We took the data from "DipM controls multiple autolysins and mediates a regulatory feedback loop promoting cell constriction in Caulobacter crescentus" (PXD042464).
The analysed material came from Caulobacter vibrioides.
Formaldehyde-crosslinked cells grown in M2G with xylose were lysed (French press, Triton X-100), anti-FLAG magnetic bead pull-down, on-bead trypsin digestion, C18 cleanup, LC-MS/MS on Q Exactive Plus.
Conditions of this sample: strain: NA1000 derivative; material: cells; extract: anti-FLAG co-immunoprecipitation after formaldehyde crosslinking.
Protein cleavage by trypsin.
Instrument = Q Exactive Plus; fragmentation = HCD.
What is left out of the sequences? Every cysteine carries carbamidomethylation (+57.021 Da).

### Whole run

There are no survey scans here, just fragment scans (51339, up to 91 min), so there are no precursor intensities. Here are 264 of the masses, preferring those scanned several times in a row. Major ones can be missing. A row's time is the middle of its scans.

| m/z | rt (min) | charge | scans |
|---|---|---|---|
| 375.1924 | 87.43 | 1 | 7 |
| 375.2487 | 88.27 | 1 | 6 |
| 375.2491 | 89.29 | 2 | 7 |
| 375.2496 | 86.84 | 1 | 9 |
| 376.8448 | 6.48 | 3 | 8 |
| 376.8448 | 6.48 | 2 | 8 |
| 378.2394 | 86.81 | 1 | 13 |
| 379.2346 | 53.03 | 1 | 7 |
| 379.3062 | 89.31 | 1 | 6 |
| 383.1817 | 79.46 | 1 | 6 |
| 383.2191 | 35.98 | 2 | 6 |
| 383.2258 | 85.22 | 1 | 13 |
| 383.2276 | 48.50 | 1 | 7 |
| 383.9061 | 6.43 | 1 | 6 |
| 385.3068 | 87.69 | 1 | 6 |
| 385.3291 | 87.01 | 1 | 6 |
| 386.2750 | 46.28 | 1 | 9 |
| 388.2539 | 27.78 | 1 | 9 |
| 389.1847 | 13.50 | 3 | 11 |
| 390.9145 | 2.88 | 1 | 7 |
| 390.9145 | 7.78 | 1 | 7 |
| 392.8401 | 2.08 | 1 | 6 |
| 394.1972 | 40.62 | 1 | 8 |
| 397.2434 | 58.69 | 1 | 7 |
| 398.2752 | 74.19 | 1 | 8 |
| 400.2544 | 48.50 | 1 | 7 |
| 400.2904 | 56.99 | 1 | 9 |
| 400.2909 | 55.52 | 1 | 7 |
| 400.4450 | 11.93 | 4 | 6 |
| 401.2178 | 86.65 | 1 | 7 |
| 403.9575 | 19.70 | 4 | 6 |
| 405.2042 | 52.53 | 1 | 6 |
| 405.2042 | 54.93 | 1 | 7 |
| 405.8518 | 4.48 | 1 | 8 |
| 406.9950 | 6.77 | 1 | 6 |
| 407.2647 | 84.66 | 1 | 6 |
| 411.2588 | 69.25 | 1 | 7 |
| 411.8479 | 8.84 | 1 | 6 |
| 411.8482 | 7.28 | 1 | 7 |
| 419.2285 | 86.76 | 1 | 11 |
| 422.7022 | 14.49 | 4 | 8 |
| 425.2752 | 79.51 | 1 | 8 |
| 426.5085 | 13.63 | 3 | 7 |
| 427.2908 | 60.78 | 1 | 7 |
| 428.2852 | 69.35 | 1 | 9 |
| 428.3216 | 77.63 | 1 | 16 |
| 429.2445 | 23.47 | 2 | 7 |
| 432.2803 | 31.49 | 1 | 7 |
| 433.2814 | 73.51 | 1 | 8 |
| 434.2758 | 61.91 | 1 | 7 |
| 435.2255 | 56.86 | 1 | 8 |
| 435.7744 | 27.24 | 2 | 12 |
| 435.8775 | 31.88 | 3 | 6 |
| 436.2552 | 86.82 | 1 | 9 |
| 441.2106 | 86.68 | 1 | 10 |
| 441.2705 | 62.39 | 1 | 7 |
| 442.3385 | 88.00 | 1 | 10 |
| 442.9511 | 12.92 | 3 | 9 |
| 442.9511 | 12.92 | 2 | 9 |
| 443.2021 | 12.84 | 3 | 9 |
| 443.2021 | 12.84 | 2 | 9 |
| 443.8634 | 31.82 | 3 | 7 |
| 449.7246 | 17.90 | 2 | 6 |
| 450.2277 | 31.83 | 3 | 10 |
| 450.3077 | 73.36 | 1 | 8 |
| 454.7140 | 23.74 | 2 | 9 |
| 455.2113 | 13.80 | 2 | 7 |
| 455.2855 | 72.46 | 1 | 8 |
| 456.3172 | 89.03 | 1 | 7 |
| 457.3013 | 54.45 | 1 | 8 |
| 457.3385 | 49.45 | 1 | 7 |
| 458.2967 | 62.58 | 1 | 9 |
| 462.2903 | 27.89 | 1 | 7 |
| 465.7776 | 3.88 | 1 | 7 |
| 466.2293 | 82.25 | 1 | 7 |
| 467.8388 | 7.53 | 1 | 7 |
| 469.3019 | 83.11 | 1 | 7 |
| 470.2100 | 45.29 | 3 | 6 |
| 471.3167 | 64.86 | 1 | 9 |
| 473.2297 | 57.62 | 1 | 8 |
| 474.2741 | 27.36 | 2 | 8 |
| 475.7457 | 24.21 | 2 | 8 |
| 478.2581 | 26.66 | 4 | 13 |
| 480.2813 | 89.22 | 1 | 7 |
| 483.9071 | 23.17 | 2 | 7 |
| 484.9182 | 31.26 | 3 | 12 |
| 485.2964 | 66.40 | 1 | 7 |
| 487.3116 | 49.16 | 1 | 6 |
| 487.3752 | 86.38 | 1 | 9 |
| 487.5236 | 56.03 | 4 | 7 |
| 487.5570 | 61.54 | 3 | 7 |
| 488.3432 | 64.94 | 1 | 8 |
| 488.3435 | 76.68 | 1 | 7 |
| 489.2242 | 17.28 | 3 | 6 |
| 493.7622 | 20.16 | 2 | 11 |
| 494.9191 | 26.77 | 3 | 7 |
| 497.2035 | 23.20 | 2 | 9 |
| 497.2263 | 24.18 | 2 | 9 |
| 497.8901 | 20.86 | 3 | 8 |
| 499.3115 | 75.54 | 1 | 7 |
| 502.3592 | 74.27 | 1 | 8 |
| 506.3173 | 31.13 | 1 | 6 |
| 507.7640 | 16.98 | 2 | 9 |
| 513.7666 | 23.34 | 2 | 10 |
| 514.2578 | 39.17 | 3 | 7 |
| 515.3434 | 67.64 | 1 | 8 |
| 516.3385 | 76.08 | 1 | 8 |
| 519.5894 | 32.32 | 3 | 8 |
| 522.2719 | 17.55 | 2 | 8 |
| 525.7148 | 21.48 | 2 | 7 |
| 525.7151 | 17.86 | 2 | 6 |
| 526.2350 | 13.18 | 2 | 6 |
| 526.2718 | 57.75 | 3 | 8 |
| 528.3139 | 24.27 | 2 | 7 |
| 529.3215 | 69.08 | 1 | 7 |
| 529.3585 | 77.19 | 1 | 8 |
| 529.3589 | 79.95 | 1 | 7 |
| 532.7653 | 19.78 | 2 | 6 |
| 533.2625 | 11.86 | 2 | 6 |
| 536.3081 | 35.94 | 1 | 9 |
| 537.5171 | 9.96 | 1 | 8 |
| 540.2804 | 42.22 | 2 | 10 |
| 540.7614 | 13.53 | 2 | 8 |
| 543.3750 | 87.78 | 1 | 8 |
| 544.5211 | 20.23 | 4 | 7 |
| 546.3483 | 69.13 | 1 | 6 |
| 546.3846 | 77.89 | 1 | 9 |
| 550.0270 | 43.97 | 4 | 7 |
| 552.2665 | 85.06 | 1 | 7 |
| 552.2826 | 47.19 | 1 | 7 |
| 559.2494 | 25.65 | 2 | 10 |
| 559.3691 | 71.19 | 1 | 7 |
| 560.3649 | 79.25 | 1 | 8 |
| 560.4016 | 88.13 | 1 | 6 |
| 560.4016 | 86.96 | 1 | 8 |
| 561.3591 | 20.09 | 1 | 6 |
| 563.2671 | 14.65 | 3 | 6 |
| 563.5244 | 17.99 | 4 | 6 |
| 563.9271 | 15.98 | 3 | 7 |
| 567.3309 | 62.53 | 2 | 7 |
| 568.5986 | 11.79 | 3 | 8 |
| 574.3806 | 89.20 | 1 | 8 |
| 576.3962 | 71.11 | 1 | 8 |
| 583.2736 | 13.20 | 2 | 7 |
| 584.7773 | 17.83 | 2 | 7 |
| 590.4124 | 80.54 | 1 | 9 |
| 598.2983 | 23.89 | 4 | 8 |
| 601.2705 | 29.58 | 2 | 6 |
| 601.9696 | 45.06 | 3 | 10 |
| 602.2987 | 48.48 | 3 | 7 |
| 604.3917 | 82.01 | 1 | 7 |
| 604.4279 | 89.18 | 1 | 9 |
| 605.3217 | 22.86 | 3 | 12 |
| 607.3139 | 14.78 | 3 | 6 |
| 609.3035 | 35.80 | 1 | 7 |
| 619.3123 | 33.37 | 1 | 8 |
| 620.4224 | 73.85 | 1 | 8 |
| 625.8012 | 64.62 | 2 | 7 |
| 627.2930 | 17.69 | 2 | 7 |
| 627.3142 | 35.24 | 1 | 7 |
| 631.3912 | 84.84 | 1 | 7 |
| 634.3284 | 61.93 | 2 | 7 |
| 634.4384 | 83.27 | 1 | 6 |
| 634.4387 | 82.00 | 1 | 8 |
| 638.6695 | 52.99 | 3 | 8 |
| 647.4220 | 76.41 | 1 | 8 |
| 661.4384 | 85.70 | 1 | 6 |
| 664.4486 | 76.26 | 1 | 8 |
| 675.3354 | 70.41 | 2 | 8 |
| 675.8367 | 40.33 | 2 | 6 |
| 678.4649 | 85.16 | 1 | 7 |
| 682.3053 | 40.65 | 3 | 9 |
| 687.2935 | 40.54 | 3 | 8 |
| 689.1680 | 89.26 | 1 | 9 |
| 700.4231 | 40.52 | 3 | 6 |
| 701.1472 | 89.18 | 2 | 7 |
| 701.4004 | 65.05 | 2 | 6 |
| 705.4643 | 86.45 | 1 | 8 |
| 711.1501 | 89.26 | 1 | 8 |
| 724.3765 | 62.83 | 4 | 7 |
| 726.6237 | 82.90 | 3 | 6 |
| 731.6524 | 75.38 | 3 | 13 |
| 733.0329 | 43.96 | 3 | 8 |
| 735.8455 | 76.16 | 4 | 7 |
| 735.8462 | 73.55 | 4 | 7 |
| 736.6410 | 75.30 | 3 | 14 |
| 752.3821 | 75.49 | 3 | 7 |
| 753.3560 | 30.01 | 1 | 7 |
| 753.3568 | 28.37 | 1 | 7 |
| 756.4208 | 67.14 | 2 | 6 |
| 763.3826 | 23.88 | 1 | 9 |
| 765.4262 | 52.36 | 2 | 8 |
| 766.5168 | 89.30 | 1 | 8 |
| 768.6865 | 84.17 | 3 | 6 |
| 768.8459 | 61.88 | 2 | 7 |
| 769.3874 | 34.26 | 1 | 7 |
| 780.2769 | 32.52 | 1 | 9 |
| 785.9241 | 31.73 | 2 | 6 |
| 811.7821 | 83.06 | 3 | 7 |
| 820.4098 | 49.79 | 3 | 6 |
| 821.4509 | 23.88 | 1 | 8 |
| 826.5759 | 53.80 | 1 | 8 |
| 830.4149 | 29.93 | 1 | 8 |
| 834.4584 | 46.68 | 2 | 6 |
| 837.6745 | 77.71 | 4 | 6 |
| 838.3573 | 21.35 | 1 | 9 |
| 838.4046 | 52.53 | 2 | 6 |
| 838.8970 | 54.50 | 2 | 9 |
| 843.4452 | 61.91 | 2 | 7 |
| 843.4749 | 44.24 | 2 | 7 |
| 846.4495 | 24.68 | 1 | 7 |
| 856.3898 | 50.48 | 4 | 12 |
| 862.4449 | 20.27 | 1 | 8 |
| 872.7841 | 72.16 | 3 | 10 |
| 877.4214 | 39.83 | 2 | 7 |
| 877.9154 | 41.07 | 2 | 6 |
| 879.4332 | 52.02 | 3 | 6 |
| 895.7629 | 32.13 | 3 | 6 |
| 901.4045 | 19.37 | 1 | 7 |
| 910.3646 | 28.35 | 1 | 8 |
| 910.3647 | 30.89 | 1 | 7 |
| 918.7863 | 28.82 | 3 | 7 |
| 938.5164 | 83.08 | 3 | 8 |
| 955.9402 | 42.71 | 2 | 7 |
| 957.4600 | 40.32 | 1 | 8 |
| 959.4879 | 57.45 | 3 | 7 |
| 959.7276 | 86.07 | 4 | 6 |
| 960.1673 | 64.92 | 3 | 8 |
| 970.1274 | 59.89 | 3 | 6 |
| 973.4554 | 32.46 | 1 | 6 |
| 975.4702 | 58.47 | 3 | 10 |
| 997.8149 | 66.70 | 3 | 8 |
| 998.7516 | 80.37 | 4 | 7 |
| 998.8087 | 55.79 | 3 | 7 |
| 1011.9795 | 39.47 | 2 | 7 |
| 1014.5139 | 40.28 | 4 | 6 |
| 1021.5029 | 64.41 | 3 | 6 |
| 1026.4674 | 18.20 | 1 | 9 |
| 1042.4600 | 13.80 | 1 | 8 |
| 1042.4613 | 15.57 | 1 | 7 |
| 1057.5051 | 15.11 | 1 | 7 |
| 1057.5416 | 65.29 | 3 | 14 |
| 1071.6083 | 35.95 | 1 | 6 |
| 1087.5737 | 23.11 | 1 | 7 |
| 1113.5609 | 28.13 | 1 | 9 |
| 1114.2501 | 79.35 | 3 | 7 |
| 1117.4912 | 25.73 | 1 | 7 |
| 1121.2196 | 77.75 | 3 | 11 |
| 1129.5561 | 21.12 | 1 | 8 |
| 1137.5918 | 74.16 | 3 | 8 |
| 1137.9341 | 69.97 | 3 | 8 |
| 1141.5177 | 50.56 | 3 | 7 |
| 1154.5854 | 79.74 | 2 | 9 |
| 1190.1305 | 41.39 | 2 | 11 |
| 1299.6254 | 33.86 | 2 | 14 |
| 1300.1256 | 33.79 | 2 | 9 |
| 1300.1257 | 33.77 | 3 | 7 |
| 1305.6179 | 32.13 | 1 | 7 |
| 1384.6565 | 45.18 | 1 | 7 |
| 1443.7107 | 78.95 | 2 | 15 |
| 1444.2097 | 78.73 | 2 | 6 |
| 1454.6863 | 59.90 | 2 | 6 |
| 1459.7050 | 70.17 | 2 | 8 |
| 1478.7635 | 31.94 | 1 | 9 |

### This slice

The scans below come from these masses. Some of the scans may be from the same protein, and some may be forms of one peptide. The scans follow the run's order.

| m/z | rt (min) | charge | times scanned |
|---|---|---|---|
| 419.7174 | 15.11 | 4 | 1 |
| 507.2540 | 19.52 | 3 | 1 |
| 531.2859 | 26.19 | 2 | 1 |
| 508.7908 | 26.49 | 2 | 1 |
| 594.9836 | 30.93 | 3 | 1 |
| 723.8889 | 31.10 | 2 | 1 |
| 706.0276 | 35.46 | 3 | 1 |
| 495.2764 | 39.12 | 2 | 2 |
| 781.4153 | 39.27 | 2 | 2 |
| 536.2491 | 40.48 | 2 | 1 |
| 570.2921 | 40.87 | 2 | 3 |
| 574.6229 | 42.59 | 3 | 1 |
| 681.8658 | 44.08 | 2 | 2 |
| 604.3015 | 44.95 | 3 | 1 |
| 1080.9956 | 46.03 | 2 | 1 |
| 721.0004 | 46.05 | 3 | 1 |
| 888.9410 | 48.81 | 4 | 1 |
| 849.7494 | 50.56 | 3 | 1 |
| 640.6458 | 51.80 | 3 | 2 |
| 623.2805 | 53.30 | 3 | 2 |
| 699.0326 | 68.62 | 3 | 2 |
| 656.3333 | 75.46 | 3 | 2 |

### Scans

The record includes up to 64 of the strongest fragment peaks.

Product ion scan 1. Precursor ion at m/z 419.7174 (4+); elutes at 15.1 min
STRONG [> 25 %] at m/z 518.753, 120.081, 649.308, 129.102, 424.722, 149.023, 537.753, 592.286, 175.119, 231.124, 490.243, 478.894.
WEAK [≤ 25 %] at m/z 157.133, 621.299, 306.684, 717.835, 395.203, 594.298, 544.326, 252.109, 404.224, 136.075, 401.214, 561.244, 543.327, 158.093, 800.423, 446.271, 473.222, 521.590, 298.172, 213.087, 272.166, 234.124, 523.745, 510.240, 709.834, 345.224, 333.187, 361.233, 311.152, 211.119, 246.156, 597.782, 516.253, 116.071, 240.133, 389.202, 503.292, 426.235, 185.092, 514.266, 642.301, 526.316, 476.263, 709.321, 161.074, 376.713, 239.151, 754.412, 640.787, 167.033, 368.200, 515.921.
Marked peaks: {"y1": 175.119, "y3": 395.203, "y5": 621.299, "y5^2+": 311.152, "y6^2+": 389.202, "y7^2+": 424.722, "y8^2+": 490.243, "y9^2+": 518.753, "y10^2+": 592.286, "y11^2+": 649.308, "y12^2+": 717.835, "y12^3+": 478.894, "y13^3+": 521.590, "y1-NH3": 158.093, "y9-NH3^2+": 510.240, "y11-NH3^2+": 640.787, "y12-NH3^2+": 709.321, "b3-H2O": 361.233, "b4-NH3": 476.263, "internal HN": 252.109, "imm(F)": 120.081, "imm(Y)": 136.075}
Proposed sequence: LKHNFGMARPEGYR
Chance of being right: 0.99
Protein: Acetyl-coenzyme A carboxylase carboxyl transferase subunit alpha (accA, B8H2N7)
Probable second peptide in the scan: GSAIKPAEVASAR, 3+, precursor 419.57. Ions: y2 246.156, y3 333.187, y4 404.224, y5 503.292, b8 754.412, y8 800.423

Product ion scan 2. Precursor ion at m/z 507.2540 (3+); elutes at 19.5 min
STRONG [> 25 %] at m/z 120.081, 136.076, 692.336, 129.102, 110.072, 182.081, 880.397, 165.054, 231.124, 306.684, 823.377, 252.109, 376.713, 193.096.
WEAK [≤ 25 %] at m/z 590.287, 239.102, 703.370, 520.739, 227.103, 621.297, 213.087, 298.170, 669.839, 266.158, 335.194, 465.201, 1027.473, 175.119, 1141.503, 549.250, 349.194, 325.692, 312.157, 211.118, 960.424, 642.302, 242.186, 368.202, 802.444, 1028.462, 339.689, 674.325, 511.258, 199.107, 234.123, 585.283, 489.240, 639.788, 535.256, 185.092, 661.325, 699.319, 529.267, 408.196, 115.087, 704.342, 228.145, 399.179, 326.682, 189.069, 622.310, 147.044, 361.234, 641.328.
Against scan 1, the neutral mass is about 156.10 Da lighter. Moved by the same mass, divided by the ion's charge: scan 1's y3 to 239.102 (y2 here), y5 to 465.201 (y4 here), y12^2+ to 639.788 (y11^2+ here).
Marked peaks: {"y1": 182.081, "y2": 239.102, "y4": 465.201, "y5": 621.297, "y6": 692.336, "y7": 823.377, "y8": 880.397, "y9": 1027.473, "y10": 1141.503, "y11^2+": 639.788, "b2": 242.186, "b6^2+": 349.194, "b11^2+": 641.328, "b12^2+": 669.839, "y6-H2O": 674.325, "b3-H2O": 361.234, "b12-NH3^2+": 661.325, "internal GM": 189.069, "internal PE-CO": 199.107, "internal PE": 227.103, "internal AR": 228.145, "internal HN": 252.109, "internal HNF": 399.179, "imm(H)": 110.072, "imm(F)": 120.081, "imm(Y)": 136.076}
Proposed sequence: LKHNFGMARPEGY
Chance of being right: 0.99
Protein: Acetyl-coenzyme A carboxylase carboxyl transferase subunit alpha (accA, B8H2N7)

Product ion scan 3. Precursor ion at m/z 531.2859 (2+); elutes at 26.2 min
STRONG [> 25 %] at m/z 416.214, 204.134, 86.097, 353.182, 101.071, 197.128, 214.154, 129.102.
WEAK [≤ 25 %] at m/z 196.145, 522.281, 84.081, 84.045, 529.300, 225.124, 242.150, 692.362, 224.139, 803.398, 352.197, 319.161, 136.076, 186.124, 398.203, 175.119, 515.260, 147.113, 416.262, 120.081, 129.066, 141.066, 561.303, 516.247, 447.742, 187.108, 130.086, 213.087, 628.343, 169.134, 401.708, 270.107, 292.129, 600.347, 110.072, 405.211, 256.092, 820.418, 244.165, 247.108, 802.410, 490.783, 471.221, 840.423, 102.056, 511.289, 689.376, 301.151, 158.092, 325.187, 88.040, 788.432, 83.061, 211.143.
Marked peaks: {"y1": 147.113, "y2": 204.134, "y3": 319.161, "y4": 416.214, "y5": 529.300, "y6": 692.362, "y7": 820.418, "b2": 242.150, "y1-H2O": 129.102, "y1-NH3": 130.086, "y2-H2O": 186.124, "y2-NH3": 187.108, "y3-H2O": 301.151, "y4-H2O": 398.203, "y5-H2O": 511.289, "y7-H2O": 802.410, "y7-NH3": 803.398, "y7-H2O^2+": 401.708, "b2-H2O": 224.139, "b2-NH3": 225.124, "b3-H2O": 352.197, "b3-NH3": 353.182, "b4-H2O": 515.260, "b4-NH3": 516.247, "b5-H2O": 628.343, "b7-H2O": 840.423, "a1": 101.071, "a2": 214.154, "parent-H2O^2+": 522.281, "internal LP": 211.143, "internal PD": 213.087, "internal PDG": 270.107, "internal QY": 292.129, "internal LQY": 405.211, "imm(Q-NH3)": 84.045, "imm(K-NH3)": 84.081, "imm(L/I)": 86.097, "imm(D)": 88.040, "imm(Y)": 136.076}
Proposed sequence: QLQYLPDGK
Chance of being right: 0.99
Protein: Myo-inositol-hexaphosphate 3-phosphohydrolase (CCNA_01353, A0A0H3C7P7)

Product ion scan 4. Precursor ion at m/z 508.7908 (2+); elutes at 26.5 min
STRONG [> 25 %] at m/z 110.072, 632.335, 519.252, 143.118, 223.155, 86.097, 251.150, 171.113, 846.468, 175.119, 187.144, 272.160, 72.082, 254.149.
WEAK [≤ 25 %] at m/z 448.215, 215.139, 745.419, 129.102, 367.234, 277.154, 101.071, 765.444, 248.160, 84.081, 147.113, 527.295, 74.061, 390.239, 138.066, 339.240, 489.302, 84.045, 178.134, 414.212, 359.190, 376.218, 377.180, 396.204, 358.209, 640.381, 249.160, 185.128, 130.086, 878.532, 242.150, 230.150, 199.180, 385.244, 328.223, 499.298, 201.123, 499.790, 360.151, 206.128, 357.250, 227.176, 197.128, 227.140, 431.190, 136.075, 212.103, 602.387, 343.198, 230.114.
Marked peaks: {"y1": 175.119, "y3": 377.180, "y4": 448.215, "y5": 519.252, "y6": 632.335, "y7": 745.419, "y8": 846.468, "b2": 171.113, "b3": 272.160, "b4": 385.244, "y3-NH3": 360.151, "y4-NH3": 431.190, "b3-H2O": 254.149, "b4-H2O": 367.234, "a2": 143.118, "a4": 357.250, "parent-H2O^2+": 499.790, "internal IA": 185.128, "internal TL-CO": 187.144, "internal TL-H2O": 197.128, "internal LI-CO": 199.180, "internal VT": 201.123, "internal AAS-H2O": 212.103, "internal TL": 215.139, "internal LI": 227.176, "internal AAS": 230.114, "internal TLI": 328.223, "internal IAAS": 343.198, "imm(V)": 72.082, "imm(T)": 74.061, "imm(L/I)": 86.097}
Proposed sequence: AVTLIAASDR
Chance of being right: 0.99
Protein: Myo-inositol-hexaphosphate 3-phosphohydrolase (CCNA_01353, A0A0H3C7P7)

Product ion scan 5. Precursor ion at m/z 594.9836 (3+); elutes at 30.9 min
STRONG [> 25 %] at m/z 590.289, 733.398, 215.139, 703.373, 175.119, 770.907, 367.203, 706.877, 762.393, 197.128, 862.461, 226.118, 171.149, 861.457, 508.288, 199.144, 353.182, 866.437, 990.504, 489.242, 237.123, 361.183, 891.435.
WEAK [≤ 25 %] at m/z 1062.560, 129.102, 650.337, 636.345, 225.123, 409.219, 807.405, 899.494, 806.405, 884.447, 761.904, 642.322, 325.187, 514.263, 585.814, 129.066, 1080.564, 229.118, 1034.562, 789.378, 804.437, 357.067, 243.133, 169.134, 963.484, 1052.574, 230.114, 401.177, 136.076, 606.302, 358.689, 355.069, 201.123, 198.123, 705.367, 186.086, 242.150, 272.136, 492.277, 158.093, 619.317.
Marked peaks: {"y1": 175.119, "y3": 361.183, "y4": 489.242, "y5": 590.289, "y6": 703.373, "y8": 899.494, "y10^2+": 585.814, "y11^2+": 650.337, "y12^2+": 706.877, "y13^2+": 770.907, "b2": 243.133, "b7": 884.447, "b9": 1080.564, "y1-NH3": 158.093, "y2-H2O": 272.136, "y13-H2O^2+": 761.904, "y13-NH3^2+": 762.393, "b2-H2O": 225.123, "b3-H2O": 353.182, "b7-H2O": 866.437, "b8-H2O": 963.484, "b9-H2O": 1062.560, "a2": 215.139, "a9": 1052.574, "internal PV-CO": 169.134, "internal PV": 197.128, "internal TQ": 230.114, "internal IQ": 242.150, "internal ERD": 401.177, "internal LERD": 514.263}
Proposed sequence: EIQLERDPVITQADR
Chance of being right: 0.75
Not ruled out: another sequence or form (confidence 0.25)

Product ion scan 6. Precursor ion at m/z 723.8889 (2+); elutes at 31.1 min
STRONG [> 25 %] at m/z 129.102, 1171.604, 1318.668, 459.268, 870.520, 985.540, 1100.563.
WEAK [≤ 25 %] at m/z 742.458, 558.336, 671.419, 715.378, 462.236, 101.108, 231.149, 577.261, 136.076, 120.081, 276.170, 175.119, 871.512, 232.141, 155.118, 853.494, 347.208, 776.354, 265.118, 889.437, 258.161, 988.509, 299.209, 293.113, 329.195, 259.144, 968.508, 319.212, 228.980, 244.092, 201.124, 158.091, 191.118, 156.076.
Marked peaks: {"y1": 175.119, "y2": 232.141, "y5": 459.268, "y6": 558.336, "y7": 671.419, "y8": 742.458, "y9": 870.520, "y10": 985.540, "y11": 1100.563, "y12": 1171.604, "y13": 1318.668, "b2": 276.170, "b3": 347.208, "b4": 462.236, "b5": 577.261, "b7": 776.354, "b8": 889.437, "b9": 988.509, "y1-NH3": 158.091, "y9-NH3": 853.494, "y10-NH3": 968.508, "b2-H2O": 258.161, "b2-NH3": 259.144, "b3-H2O": 329.195, "a1": 101.108, "a3": 319.212, "parent-NH3^2+": 715.378, "internal DQ": 244.092, "imm(F)": 120.081}
Proposed sequence: KFADDQAIVGGLGR
Chance of being right: 0.99
Protein: Acetyl-coenzyme A carboxylase carboxyl transferase subunit alpha (accA, B8H2N7)

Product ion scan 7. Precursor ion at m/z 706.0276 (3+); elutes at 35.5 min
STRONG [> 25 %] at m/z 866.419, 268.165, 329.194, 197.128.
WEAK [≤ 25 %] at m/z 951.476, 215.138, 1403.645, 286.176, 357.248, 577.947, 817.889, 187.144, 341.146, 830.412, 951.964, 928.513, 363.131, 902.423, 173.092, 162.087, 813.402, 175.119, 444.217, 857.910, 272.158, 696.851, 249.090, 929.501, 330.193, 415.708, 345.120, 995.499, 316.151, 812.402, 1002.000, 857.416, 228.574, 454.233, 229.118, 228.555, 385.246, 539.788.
Marked peaks: {"y1": 175.119, "y3": 329.194, "y4": 444.217, "y7": 830.412, "y7^2+": 415.708, "y15^2+": 817.889, "y16^2+": 866.419, "y18^2+": 951.476, "y19^2+": 1002.000, "b2": 215.138, "b3": 286.176, "b4": 385.246, "y7-H2O": 812.402, "y16-H2O^2+": 857.416, "y16-NH3^2+": 857.910, "b2-H2O": 197.128, "b3-H2O": 268.165, "a2": 187.144, "a4": 357.248, "internal TA": 173.092, "internal VDT": 316.151, "internal PGGE": 341.146, "internal PGGEI": 454.233}
Proposed sequence: ITAVPGGEIYAVDTREDGPR
Chance of being right: 0.90
Protein: Myo-inositol-hexaphosphate 3-phosphohydrolase (CCNA_01353, A0A0H3C7P7)

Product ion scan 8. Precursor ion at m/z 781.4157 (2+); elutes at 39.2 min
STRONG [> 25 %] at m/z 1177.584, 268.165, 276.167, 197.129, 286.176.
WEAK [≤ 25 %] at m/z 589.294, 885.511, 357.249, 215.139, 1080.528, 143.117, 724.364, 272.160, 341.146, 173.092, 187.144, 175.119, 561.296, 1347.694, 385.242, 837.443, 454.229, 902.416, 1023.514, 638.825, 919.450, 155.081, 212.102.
Against scan 7, the neutral mass is about 554.24 Da lighter. Shared peaks include that scan's b2, b3, b4 and y1. Moved by the same mass, divided by the ion's charge: scan 7's y7 to 276.167 (y2 here), y16^2+ to 589.294 (y11^2+ here).
Marked peaks: {"y1": 175.119, "y2": 276.167, "y5": 561.296, "y6": 724.364, "y7": 837.443, "y9": 1023.514, "y10": 1080.528, "y11": 1177.584, "y11^2+": 589.294, "y12^2+": 638.825, "y13": 1347.694, "b2": 215.139, "b3": 286.176, "b4": 385.242, "b2-H2O": 197.129, "b3-H2O": 268.165, "a2": 187.144, "a4": 357.249, "internal PG": 155.081, "internal TA": 173.092, "internal PGG": 212.102, "internal TAV": 272.160, "internal PGGE": 341.146, "internal PGGEI": 454.229}
Proposed sequence: ITAVPGGEIYAVDTR
Chance of being right: 0.99
Protein: Myo-inositol-hexaphosphate 3-phosphohydrolase (CCNA_01353, A0A0H3C7P7)

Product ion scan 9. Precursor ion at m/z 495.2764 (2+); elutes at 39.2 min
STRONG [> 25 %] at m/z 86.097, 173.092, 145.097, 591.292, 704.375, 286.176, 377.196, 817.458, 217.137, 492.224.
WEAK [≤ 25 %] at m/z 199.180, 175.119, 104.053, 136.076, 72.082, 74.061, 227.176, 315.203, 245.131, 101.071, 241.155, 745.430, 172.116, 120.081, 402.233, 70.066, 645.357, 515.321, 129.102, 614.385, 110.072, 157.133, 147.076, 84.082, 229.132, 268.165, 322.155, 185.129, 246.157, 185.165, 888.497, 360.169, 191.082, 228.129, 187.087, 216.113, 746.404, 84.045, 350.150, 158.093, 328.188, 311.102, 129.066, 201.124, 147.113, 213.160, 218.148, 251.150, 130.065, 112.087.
Marked peaks: {"y1": 147.113, "y2": 218.148, "y3": 315.203, "y4": 402.233, "y5": 515.321, "y6": 614.385, "y7": 745.430, "b2": 245.131, "y1-H2O": 129.102, "y2-NH3": 201.124, "a2": 217.137, "imm(P)": 70.066, "imm(V)": 72.082, "imm(K-NH3)": 84.082, "imm(L/I)": 86.097, "imm(M)": 104.053}
Proposed sequence: MLMVISPAK
Chance of being right: 0.90
Protein: UPF0246 protein CCNA_03496 (CCNA_03496, B8H5B6)

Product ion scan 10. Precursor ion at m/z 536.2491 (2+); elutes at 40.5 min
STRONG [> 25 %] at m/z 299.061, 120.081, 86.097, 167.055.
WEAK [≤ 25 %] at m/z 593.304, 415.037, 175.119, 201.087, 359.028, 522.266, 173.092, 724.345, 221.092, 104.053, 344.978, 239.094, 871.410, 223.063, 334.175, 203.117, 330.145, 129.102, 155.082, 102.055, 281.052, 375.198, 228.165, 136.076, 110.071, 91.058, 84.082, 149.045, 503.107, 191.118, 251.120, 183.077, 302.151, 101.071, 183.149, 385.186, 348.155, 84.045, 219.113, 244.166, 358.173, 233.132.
Marked peaks: {"y1": 175.119, "y3": 375.198, "y4": 522.266, "y5": 593.304, "y6": 724.345, "y7": 871.410, "b2": 201.087, "b3": 348.155, "y3-NH3": 358.173, "b2-H2O": 183.077, "b3-H2O": 330.145, "a1": 102.055, "a2": 173.092, "imm(E-H2O)": 84.045, "imm(M)": 104.053, "imm(F)": 120.081}
Proposed sequence: EAFMAFAER
Chance of being right: 0.99
Protein: Enoyl-CoA hydratase (CCNA_00401, A0A0H3C585)

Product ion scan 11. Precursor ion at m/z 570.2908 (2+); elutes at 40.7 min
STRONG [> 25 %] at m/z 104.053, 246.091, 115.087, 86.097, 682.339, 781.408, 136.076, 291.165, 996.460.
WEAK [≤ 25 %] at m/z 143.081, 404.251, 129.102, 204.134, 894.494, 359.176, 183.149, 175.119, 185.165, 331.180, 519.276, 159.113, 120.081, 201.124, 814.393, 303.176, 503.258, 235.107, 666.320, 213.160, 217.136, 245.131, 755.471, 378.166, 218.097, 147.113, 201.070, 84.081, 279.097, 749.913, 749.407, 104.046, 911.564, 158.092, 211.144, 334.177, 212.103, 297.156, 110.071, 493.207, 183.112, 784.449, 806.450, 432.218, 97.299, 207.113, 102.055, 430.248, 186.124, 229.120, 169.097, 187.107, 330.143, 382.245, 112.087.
Marked peaks: {"y1": 147.113, "y2": 204.134, "y3": 291.165, "y4": 404.251, "y5": 519.276, "y6": 682.339, "y7": 781.408, "y8": 894.494, "b3": 246.091, "b4": 359.176, "y1-H2O": 129.102, "y2-H2O": 186.124, "y2-NH3": 187.107, "a3": 218.097, "a4": 331.180, "internal LS-H2O": 183.112, "internal LV-CO": 185.165, "internal LS": 201.124, "internal LV": 213.160, "internal ML-CO": 217.136, "internal DL": 229.120, "internal ML": 245.131, "internal YD": 279.097, "internal VYD": 378.166, "imm(K-NH3)": 84.081, "imm(L/I)": 86.097, "imm(M)": 104.053, "imm(Y)": 136.076}
Proposed sequence: GGMLVYDLSGK
Chance of being right: 0.99
Protein: Myo-inositol-hexaphosphate 3-phosphohydrolase (CCNA_01353, A0A0H3C7P7)

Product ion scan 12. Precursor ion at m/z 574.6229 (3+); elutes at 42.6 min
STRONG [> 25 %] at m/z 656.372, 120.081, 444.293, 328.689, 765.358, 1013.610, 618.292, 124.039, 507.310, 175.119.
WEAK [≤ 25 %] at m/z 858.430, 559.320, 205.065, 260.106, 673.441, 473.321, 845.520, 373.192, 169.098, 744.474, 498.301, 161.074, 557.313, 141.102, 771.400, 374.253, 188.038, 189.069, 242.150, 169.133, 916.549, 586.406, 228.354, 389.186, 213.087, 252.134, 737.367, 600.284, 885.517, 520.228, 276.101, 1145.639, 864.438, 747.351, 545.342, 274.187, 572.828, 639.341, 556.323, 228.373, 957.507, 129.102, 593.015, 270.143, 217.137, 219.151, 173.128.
Marked peaks: {"y1": 175.119, "y2": 274.187, "y4": 444.293, "y5": 559.320, "y6": 656.372, "y6^2+": 328.689, "y7": 771.400, "y8": 858.430, "y9": 957.507, "b6": 618.292, "b7": 765.358, "y6-NH3": 639.341, "b2-NH3": 169.098, "b6-H2O": 600.284, "b7-H2O": 747.351, "a7": 737.367, "internal DP": 213.087, "imm(F)": 120.081}
Proposed sequence: KGDMSVFVSDPDGLVR
Chance of being right: 0.99
Protein: Myo-inositol-hexaphosphate 3-phosphohydrolase (CCNA_01353, A0A0H3C7P7)
Probable second peptide in the scan: GM[+15.9949]MQLMPATASLVARK, 3+, precursor 574.30. Ions: b2 205.065, y3 374.253, y4 473.321, y5 586.406, y7 744.474, y8 845.520, y10 1013.610

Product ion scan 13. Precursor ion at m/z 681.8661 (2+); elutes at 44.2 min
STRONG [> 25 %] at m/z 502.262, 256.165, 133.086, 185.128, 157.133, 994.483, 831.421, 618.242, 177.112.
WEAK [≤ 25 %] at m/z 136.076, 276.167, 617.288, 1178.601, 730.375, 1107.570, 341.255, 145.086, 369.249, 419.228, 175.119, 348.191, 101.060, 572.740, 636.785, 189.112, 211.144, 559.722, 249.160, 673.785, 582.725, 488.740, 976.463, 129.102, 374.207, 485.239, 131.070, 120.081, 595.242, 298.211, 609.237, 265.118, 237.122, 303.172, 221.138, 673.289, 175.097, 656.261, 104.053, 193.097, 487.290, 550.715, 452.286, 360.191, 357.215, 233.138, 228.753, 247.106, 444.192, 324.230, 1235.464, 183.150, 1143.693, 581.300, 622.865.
Marked peaks: {"y1": 175.119, "y2": 276.167, "y4": 502.262, "y5": 617.288, "y6": 730.375, "y7": 831.421, "y8": 994.483, "y9": 1107.570, "y10": 1178.601, "b2": 185.128, "b3": 256.165, "b4": 369.249, "y4-NH3": 485.239, "y8-H2O^2+": 488.740, "a2": 157.133, "a4": 341.255, "internal YT-CO": 237.122, "internal YT-H2O": 247.106, "internal YT": 265.118, "internal IAL": 298.211, "internal ALY": 348.191, "imm(Y)": 136.076}
Proposed sequence: AIALYTIDPETR
Chance of being right: 0.99
Protein: Myo-inositol-hexaphosphate 3-phosphohydrolase (CCNA_01353, A0A0H3C7P7)

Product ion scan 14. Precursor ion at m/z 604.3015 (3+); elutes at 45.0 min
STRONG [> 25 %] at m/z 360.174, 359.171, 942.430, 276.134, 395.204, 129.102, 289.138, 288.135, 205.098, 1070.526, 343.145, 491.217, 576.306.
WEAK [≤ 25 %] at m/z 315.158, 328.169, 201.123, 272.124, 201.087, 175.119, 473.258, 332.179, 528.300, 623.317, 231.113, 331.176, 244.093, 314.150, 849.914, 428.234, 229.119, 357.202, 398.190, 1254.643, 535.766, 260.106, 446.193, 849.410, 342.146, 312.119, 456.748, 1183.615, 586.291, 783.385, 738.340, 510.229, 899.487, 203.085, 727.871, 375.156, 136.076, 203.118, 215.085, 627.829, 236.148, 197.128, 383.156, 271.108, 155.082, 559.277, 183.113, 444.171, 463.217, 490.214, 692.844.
Marked peaks: {"y1": 175.119, "y3": 395.204, "y4": 510.229, "y5": 623.317, "y6": 738.340, "y8": 942.430, "y9": 1070.526, "y9^2+": 535.766, "y10": 1183.615, "y11": 1254.643, "y11^2+": 627.829, "y13^2+": 727.871, "y15^2+": 849.410, "b2": 229.119, "y14-NH3^2+": 783.385, "b11-NH3^2+": 586.291, "a2": 201.123, "internal AEA": 272.124, "internal DQAE": 444.171, "internal FDLD": 491.217, "imm(Y)": 136.076, "y15^2+ M+1": 849.914}
Proposed sequence: IDQAEALKGFDLDGYR
Chance of being right: 0.99
Protein: UPF0246 protein CCNA_03496 (CCNA_03496, B8H5B6)

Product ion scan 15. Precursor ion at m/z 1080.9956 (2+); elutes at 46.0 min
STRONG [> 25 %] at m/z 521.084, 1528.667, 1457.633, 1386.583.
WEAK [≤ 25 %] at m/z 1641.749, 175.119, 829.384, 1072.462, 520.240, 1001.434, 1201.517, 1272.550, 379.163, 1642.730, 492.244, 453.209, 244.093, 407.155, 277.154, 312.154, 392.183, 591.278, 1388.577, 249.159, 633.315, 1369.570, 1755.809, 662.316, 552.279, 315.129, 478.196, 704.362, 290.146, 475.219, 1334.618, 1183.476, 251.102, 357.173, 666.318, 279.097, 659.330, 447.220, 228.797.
Marked peaks: {"y1": 175.119, "y2": 290.146, "y3": 453.209, "y4": 552.279, "y5": 666.318, "y6": 829.384, "y8": 1001.434, "y9": 1072.462, "y10": 1201.517, "y11": 1272.550, "y12": 1386.583, "y13": 1457.633, "y14": 1528.667, "y15": 1641.749, "b3": 244.093, "b4": 407.155, "b5": 520.240, "b7": 704.362, "y12-NH3": 1369.570, "a4": 379.163, "a5": 492.244, "internal YL-CO": 249.159, "internal DY-CO": 251.102, "internal YL": 277.154, "internal DY": 279.097, "internal NAE": 315.129, "internal DYL": 392.183}
Proposed sequence: GADYLIAANAEAGDYNVYDR
Chance of being right: 0.99
Protein: Myo-inositol-hexaphosphate 3-phosphohydrolase (CCNA_01353, A0A0H3C7P7)

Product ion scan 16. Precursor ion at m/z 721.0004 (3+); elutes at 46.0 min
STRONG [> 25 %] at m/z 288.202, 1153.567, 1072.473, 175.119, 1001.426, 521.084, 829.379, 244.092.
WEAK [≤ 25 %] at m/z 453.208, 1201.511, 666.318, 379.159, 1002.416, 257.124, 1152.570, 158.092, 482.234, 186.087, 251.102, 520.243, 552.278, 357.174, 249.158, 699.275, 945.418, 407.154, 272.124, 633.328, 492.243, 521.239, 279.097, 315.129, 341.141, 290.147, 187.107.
Same neutral mass as scan 15, at another charge and at about the same time. Recurring here: scan 15's y2, y3, y4, y5, y6, y8, y9 and y10.
Marked peaks: {"y1": 175.119, "y2": 290.147, "y3": 453.208, "y4": 552.278, "y5": 666.318, "y6": 829.379, "y8": 1001.426, "y9": 1072.473, "y10": 1201.511, "b3": 244.092, "b4": 407.154, "b5": 520.243, "b6": 633.328, "y1-NH3": 158.092, "a4": 379.159, "a5": 492.243, "internal AN": 186.087, "internal DY-CO": 251.102, "internal AAN": 257.124, "internal AEA": 272.124, "internal DY": 279.097, "internal NAE": 315.129}
Proposed sequence: GADYLIAANAEAGDYNVYDR
Chance of being right: 0.99
Protein: Myo-inositol-hexaphosphate 3-phosphohydrolase (CCNA_01353, A0A0H3C7P7)

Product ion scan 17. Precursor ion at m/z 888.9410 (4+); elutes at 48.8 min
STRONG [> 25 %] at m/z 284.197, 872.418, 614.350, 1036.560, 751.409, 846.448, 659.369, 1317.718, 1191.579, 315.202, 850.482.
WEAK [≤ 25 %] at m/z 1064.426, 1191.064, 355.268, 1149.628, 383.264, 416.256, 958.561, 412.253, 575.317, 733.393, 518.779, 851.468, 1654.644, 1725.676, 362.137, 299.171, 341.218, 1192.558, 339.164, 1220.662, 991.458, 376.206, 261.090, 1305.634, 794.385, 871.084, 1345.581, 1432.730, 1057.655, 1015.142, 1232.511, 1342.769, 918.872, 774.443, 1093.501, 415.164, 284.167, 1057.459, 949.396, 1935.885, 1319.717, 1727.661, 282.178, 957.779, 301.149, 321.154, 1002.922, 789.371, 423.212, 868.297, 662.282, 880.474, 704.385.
Marked peaks: {"y3": 315.202, "y4": 416.256, "y6": 614.350, "y7": 751.409, "y7^2+": 376.206, "y8": 850.482, "y8^3+": 284.167, "y9": 1036.560, "y9^2+": 518.779, "y10": 1149.628, "y10^2+": 575.317, "y11": 1220.662, "y12": 1317.718, "y12^2+": 659.369, "y13": 1432.730, "y23^2+": 1191.064, "y23^3+": 794.385, "y25^2+": 1305.634, "b3": 284.197, "b4": 383.264, "y6-NH3^2+": 299.171, "y7-H2O": 733.393, "a4": 355.268, "internal ME": 261.090, "internal PAI": 282.178, "internal QAT": 301.149, "internal LVQ": 341.218, "internal TME": 362.137, "internal ALVQ": 412.253, "internal WVH": 423.212, "internal PAIWVH": 704.385}
Proposed sequence: VALVQATMETQPVAHDGDAADDPAIWVHPTTPAK
Chance of being right: 0.90
Protein: Myo-inositol-hexaphosphate 3-phosphohydrolase (CCNA_01353, A0A0H3C7P7)

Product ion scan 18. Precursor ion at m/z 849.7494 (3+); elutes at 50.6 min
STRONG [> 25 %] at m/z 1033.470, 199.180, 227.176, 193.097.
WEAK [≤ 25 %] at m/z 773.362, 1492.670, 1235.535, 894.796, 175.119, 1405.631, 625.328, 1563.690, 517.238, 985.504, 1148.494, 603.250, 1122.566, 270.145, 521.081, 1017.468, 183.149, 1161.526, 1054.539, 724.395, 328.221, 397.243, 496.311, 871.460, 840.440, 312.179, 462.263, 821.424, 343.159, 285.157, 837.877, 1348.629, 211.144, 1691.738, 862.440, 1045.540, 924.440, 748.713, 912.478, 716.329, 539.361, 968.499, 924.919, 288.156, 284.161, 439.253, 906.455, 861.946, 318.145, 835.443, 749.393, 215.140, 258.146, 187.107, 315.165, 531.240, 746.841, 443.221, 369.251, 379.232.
Marked peaks: {"y1": 175.119, "y2": 312.179, "y3": 443.221, "y4": 603.250, "y5": 716.329, "y6": 773.362, "y8": 1033.470, "y8^2+": 517.238, "y9": 1148.494, "y10": 1235.535, "y11": 1348.629, "y12": 1405.631, "y13": 1492.670, "y13^2+": 746.841, "y14": 1563.690, "y15": 1691.738, "y17^2+": 924.440, "y19^2+": 1017.468, "b2": 227.176, "b3": 328.221, "y15-NH3^2+": 837.877, "b4-H2O": 397.243, "b5-H2O": 496.311, "a2": 199.180, "internal SV": 187.107, "internal LT": 215.140, "internal SVA": 258.146, "internal TSV-H2O": 270.145, "internal GVQ": 285.157, "internal TSV": 288.156, "internal PYG": 318.145, "internal VADG": 343.159}
Proposed sequence: LLTSVADGVQASGLSDPYGLCMHR
Chance of being right: 0.99
Protein: Myo-inositol-hexaphosphate 3-phosphohydrolase (CCNA_01353, A0A0H3C7P7)

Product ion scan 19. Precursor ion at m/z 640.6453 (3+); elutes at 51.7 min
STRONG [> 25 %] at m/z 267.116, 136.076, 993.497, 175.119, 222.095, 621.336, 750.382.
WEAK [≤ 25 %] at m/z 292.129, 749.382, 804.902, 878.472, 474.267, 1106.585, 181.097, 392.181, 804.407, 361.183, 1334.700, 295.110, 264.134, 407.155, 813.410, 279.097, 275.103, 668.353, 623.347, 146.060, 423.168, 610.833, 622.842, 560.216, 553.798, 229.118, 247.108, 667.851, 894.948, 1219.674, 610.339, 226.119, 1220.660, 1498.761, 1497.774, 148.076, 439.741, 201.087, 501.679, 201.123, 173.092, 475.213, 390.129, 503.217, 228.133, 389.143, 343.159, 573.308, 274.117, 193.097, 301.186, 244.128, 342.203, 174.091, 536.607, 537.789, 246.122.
Marked peaks: {"y1": 175.119, "y3": 361.183, "y3^2+": 181.097, "y4": 474.267, "y5": 621.336, "y6": 750.382, "y7": 878.472, "y7^2+": 439.741, "y8": 993.497, "y9": 1106.585, "y9^2+": 553.798, "y10": 1219.674, "y10^2+": 610.339, "y11": 1334.700, "y11^2+": 667.851, "y12": 1497.774, "y12^2+": 749.382, "y13^2+": 813.410, "y14^2+": 894.948, "b2": 295.110, "b3": 423.168, "y13-H2O^2+": 804.407, "y13-NH3^2+": 804.902, "a2": 267.116, "internal DL-CO": 201.123, "internal DL": 229.118, "internal DK": 244.128, "internal YQ-CO": 264.134, "internal YD": 279.097, "internal YQ": 292.129, "internal DLI": 342.203, "internal YDL": 392.181, "internal QYD": 407.155, "imm(Y)": 136.076}
Proposed sequence: MYQYDLIDKEFLADR
Chance of being right: 0.99
Protein: Sulfite reductase, beta subunit (cysI, A0A0H3C5T3)

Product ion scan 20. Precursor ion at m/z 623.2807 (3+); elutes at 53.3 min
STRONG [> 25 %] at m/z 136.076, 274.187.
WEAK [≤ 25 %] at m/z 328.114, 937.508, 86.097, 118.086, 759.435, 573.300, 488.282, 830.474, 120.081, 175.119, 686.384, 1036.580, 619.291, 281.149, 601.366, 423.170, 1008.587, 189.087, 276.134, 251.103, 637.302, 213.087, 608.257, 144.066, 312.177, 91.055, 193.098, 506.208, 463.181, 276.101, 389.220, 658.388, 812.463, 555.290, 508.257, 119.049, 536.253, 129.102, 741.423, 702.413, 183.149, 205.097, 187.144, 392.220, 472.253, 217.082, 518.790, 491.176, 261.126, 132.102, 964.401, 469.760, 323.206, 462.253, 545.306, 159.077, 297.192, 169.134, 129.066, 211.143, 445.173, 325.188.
Marked peaks: none made
Proposed sequence: no confident match
Some peaks fit a peptide that may have been co-isolated: DTSLRLPPGVAGTIVDVR, 3+, precursor 622.69. Ions: y1 175.119, b2 217.082, y2 274.187, y4 488.282, b5 573.300, y5 601.366, b6 686.384, y6 702.413, y7 759.435, y8 830.474, b9 937.508, b10 1036.580

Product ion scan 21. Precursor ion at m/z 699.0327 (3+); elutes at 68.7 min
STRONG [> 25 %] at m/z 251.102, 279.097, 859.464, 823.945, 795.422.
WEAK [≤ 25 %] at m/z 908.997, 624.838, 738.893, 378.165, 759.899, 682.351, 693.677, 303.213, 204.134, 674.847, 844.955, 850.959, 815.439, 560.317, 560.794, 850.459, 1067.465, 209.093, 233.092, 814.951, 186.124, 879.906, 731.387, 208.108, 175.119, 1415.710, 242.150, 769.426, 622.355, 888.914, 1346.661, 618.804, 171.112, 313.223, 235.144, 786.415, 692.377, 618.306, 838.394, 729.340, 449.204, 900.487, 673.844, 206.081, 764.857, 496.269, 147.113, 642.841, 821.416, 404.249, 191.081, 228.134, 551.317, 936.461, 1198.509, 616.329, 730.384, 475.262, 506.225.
Marked peaks: {"y1": 147.113, "y2": 303.213, "y4": 475.262, "y9^2+": 560.317, "y10^2+": 624.838, "y11^2+": 682.351, "y12^2+": 738.893, "y14^2+": 823.945, "y15^2+": 859.464, "y16^2+": 908.997, "b2": 279.097, "b3": 378.165, "b4": 449.204, "b5": 506.225, "y9-H2O^2+": 551.317, "y10-NH3^2+": 616.329, "y11-NH3": 1346.661, "y11-NH3^2+": 673.844, "y12-NH3^2+": 730.384, "y14-NH3^2+": 815.439, "y15-H2O^2+": 850.459, "y15-NH3^2+": 850.959, "y16-NH3^2+": 900.487, "a2": 251.102, "internal VA": 171.112, "internal VAG": 228.134, "internal AGL": 242.150}
Proposed sequence: DYVAGLIDEFVELRGDRK
Chance of being right: 0.99
Protein: Acetyl-coenzyme A carboxylase carboxyl transferase subunit alpha (accA, B8H2N7)

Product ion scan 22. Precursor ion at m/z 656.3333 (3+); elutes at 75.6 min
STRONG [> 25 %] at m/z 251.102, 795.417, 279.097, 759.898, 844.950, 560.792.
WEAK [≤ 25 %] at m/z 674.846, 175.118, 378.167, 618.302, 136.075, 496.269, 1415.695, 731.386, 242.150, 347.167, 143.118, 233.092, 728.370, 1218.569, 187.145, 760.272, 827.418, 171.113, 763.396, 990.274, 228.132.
Relative to scan 21, this peptide measures about 128.10 Da lighter. Recurring here: scan 21's b2 and b3. Shifted by that mass, divided by the ion's charge: scan 21's y2 to 175.118 (y1 here), y4 to 347.167 (y3 here), y9^2+ to 496.269 (y8^2+ here), y10^2+ to 560.792 (y9^2+ here), y11^2+ to 618.302 (y10^2+ here).
Marked peaks: {"y1": 175.118, "y3": 347.167, "y8^2+": 496.269, "y9^2+": 560.792, "y10^2+": 618.302, "y11^2+": 674.846, "y12^2+": 731.386, "y13^2+": 759.898, "y14^2+": 795.417, "y15^2+": 844.950, "b2": 279.097, "b3": 378.167, "y6-NH3": 728.370, "y10-NH3": 1218.569, "a2": 251.102, "internal VA-CO": 143.118, "internal VA": 171.113, "internal VAG": 228.132, "internal AGL": 242.150, "imm(Y)": 136.075}
Proposed sequence: DYVAGLIDEFVELRGDR
Chance of being right: 0.99
Protein: Acetyl-coenzyme A carboxylase carboxyl transferase subunit alpha (accA, B8H2N7)

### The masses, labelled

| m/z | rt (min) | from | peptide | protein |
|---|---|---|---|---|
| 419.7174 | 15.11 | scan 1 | LKHNFGMARPEGYR | accA |
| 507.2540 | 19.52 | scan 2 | LKHNFGMARPEGY | accA |
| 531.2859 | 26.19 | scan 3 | QLQYLPDGK | Myo-inositol-hexaphosphate 3-phosphohydrolase (A0A0H3C7P7) |
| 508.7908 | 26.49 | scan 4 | AVTLIAASDR | Myo-inositol-hexaphosphate 3-phosphohydrolase (A0A0H3C7P7) |
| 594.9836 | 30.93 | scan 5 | EIQLERDPVITQADR (uncertain) | - |
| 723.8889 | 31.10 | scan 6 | KFADDQAIVGGLGR | accA |
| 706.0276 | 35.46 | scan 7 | ITAVPGGEIYAVDTREDGPR | Myo-inositol-hexaphosphate 3-phosphohydrolase (A0A0H3C7P7) |
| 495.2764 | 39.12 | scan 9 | MLMVISPAK | CCNA_03496 |
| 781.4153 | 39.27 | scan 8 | ITAVPGGEIYAVDTR | Myo-inositol-hexaphosphate 3-phosphohydrolase (A0A0H3C7P7) |
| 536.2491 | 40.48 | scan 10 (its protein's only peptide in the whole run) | EAFMAFAER | Enoyl-CoA hydratase (A0A0H3C585) (rests on one peptide) |
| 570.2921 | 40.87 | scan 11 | GGMLVYDLSGK | Myo-inositol-hexaphosphate 3-phosphohydrolase (A0A0H3C7P7) |
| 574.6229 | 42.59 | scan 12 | KGDMSVFVSDPDGLVR | Myo-inositol-hexaphosphate 3-phosphohydrolase (A0A0H3C7P7) |
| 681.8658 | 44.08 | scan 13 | AIALYTIDPETR | Myo-inositol-hexaphosphate 3-phosphohydrolase (A0A0H3C7P7) |
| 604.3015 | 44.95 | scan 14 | IDQAEALKGFDLDGYR | CCNA_03496 |
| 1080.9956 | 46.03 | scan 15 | GADYLIAANAEAGDYNVYDR | Myo-inositol-hexaphosphate 3-phosphohydrolase (A0A0H3C7P7) |
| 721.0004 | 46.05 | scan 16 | GADYLIAANAEAGDYNVYDR | Myo-inositol-hexaphosphate 3-phosphohydrolase (A0A0H3C7P7) |
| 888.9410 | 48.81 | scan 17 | VALVQATMETQPVAHDGDAADDPAIWVHPTTPAK | Myo-inositol-hexaphosphate 3-phosphohydrolase (A0A0H3C7P7) |
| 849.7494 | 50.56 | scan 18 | LLTSVADGVQASGLSDPYGLCMHR | Myo-inositol-hexaphosphate 3-phosphohydrolase (A0A0H3C7P7) |
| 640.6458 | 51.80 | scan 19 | MYQYDLIDKEFLADR | cysI |
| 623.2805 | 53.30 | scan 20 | unlabelled | - |
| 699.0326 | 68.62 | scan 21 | DYVAGLIDEFVELRGDRK | accA |
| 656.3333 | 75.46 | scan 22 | DYVAGLIDEFVELRGDR | accA |

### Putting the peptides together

- Scans 1, 2, 6, 21 and 22: 5 peptides of Acetyl-coenzyme A carboxylase carboxyl transferase subunit alpha (accA, B8H2N7). These scans cover residues 75-105 and 126-139 of its 320 residues.
- Scans 3, 4, 7, 8, 11, 12, 13, 15, 16, 17 and 18: 10 peptides of Myo-inositol-hexaphosphate 3-phosphohydrolase (CCNA_01353, A0A0H3C7P7). These scans cover residues 78-97, 248-267, 349-382, 392-411, 427-436, 440-475 and 478-493 of its 675 residues.
- Scans 9 and 14: 2 peptides of UPF0246 protein CCNA_03496 (CCNA_03496, B8H5B6). These scans cover residues 1-9 and 222-237 of its 255 residues.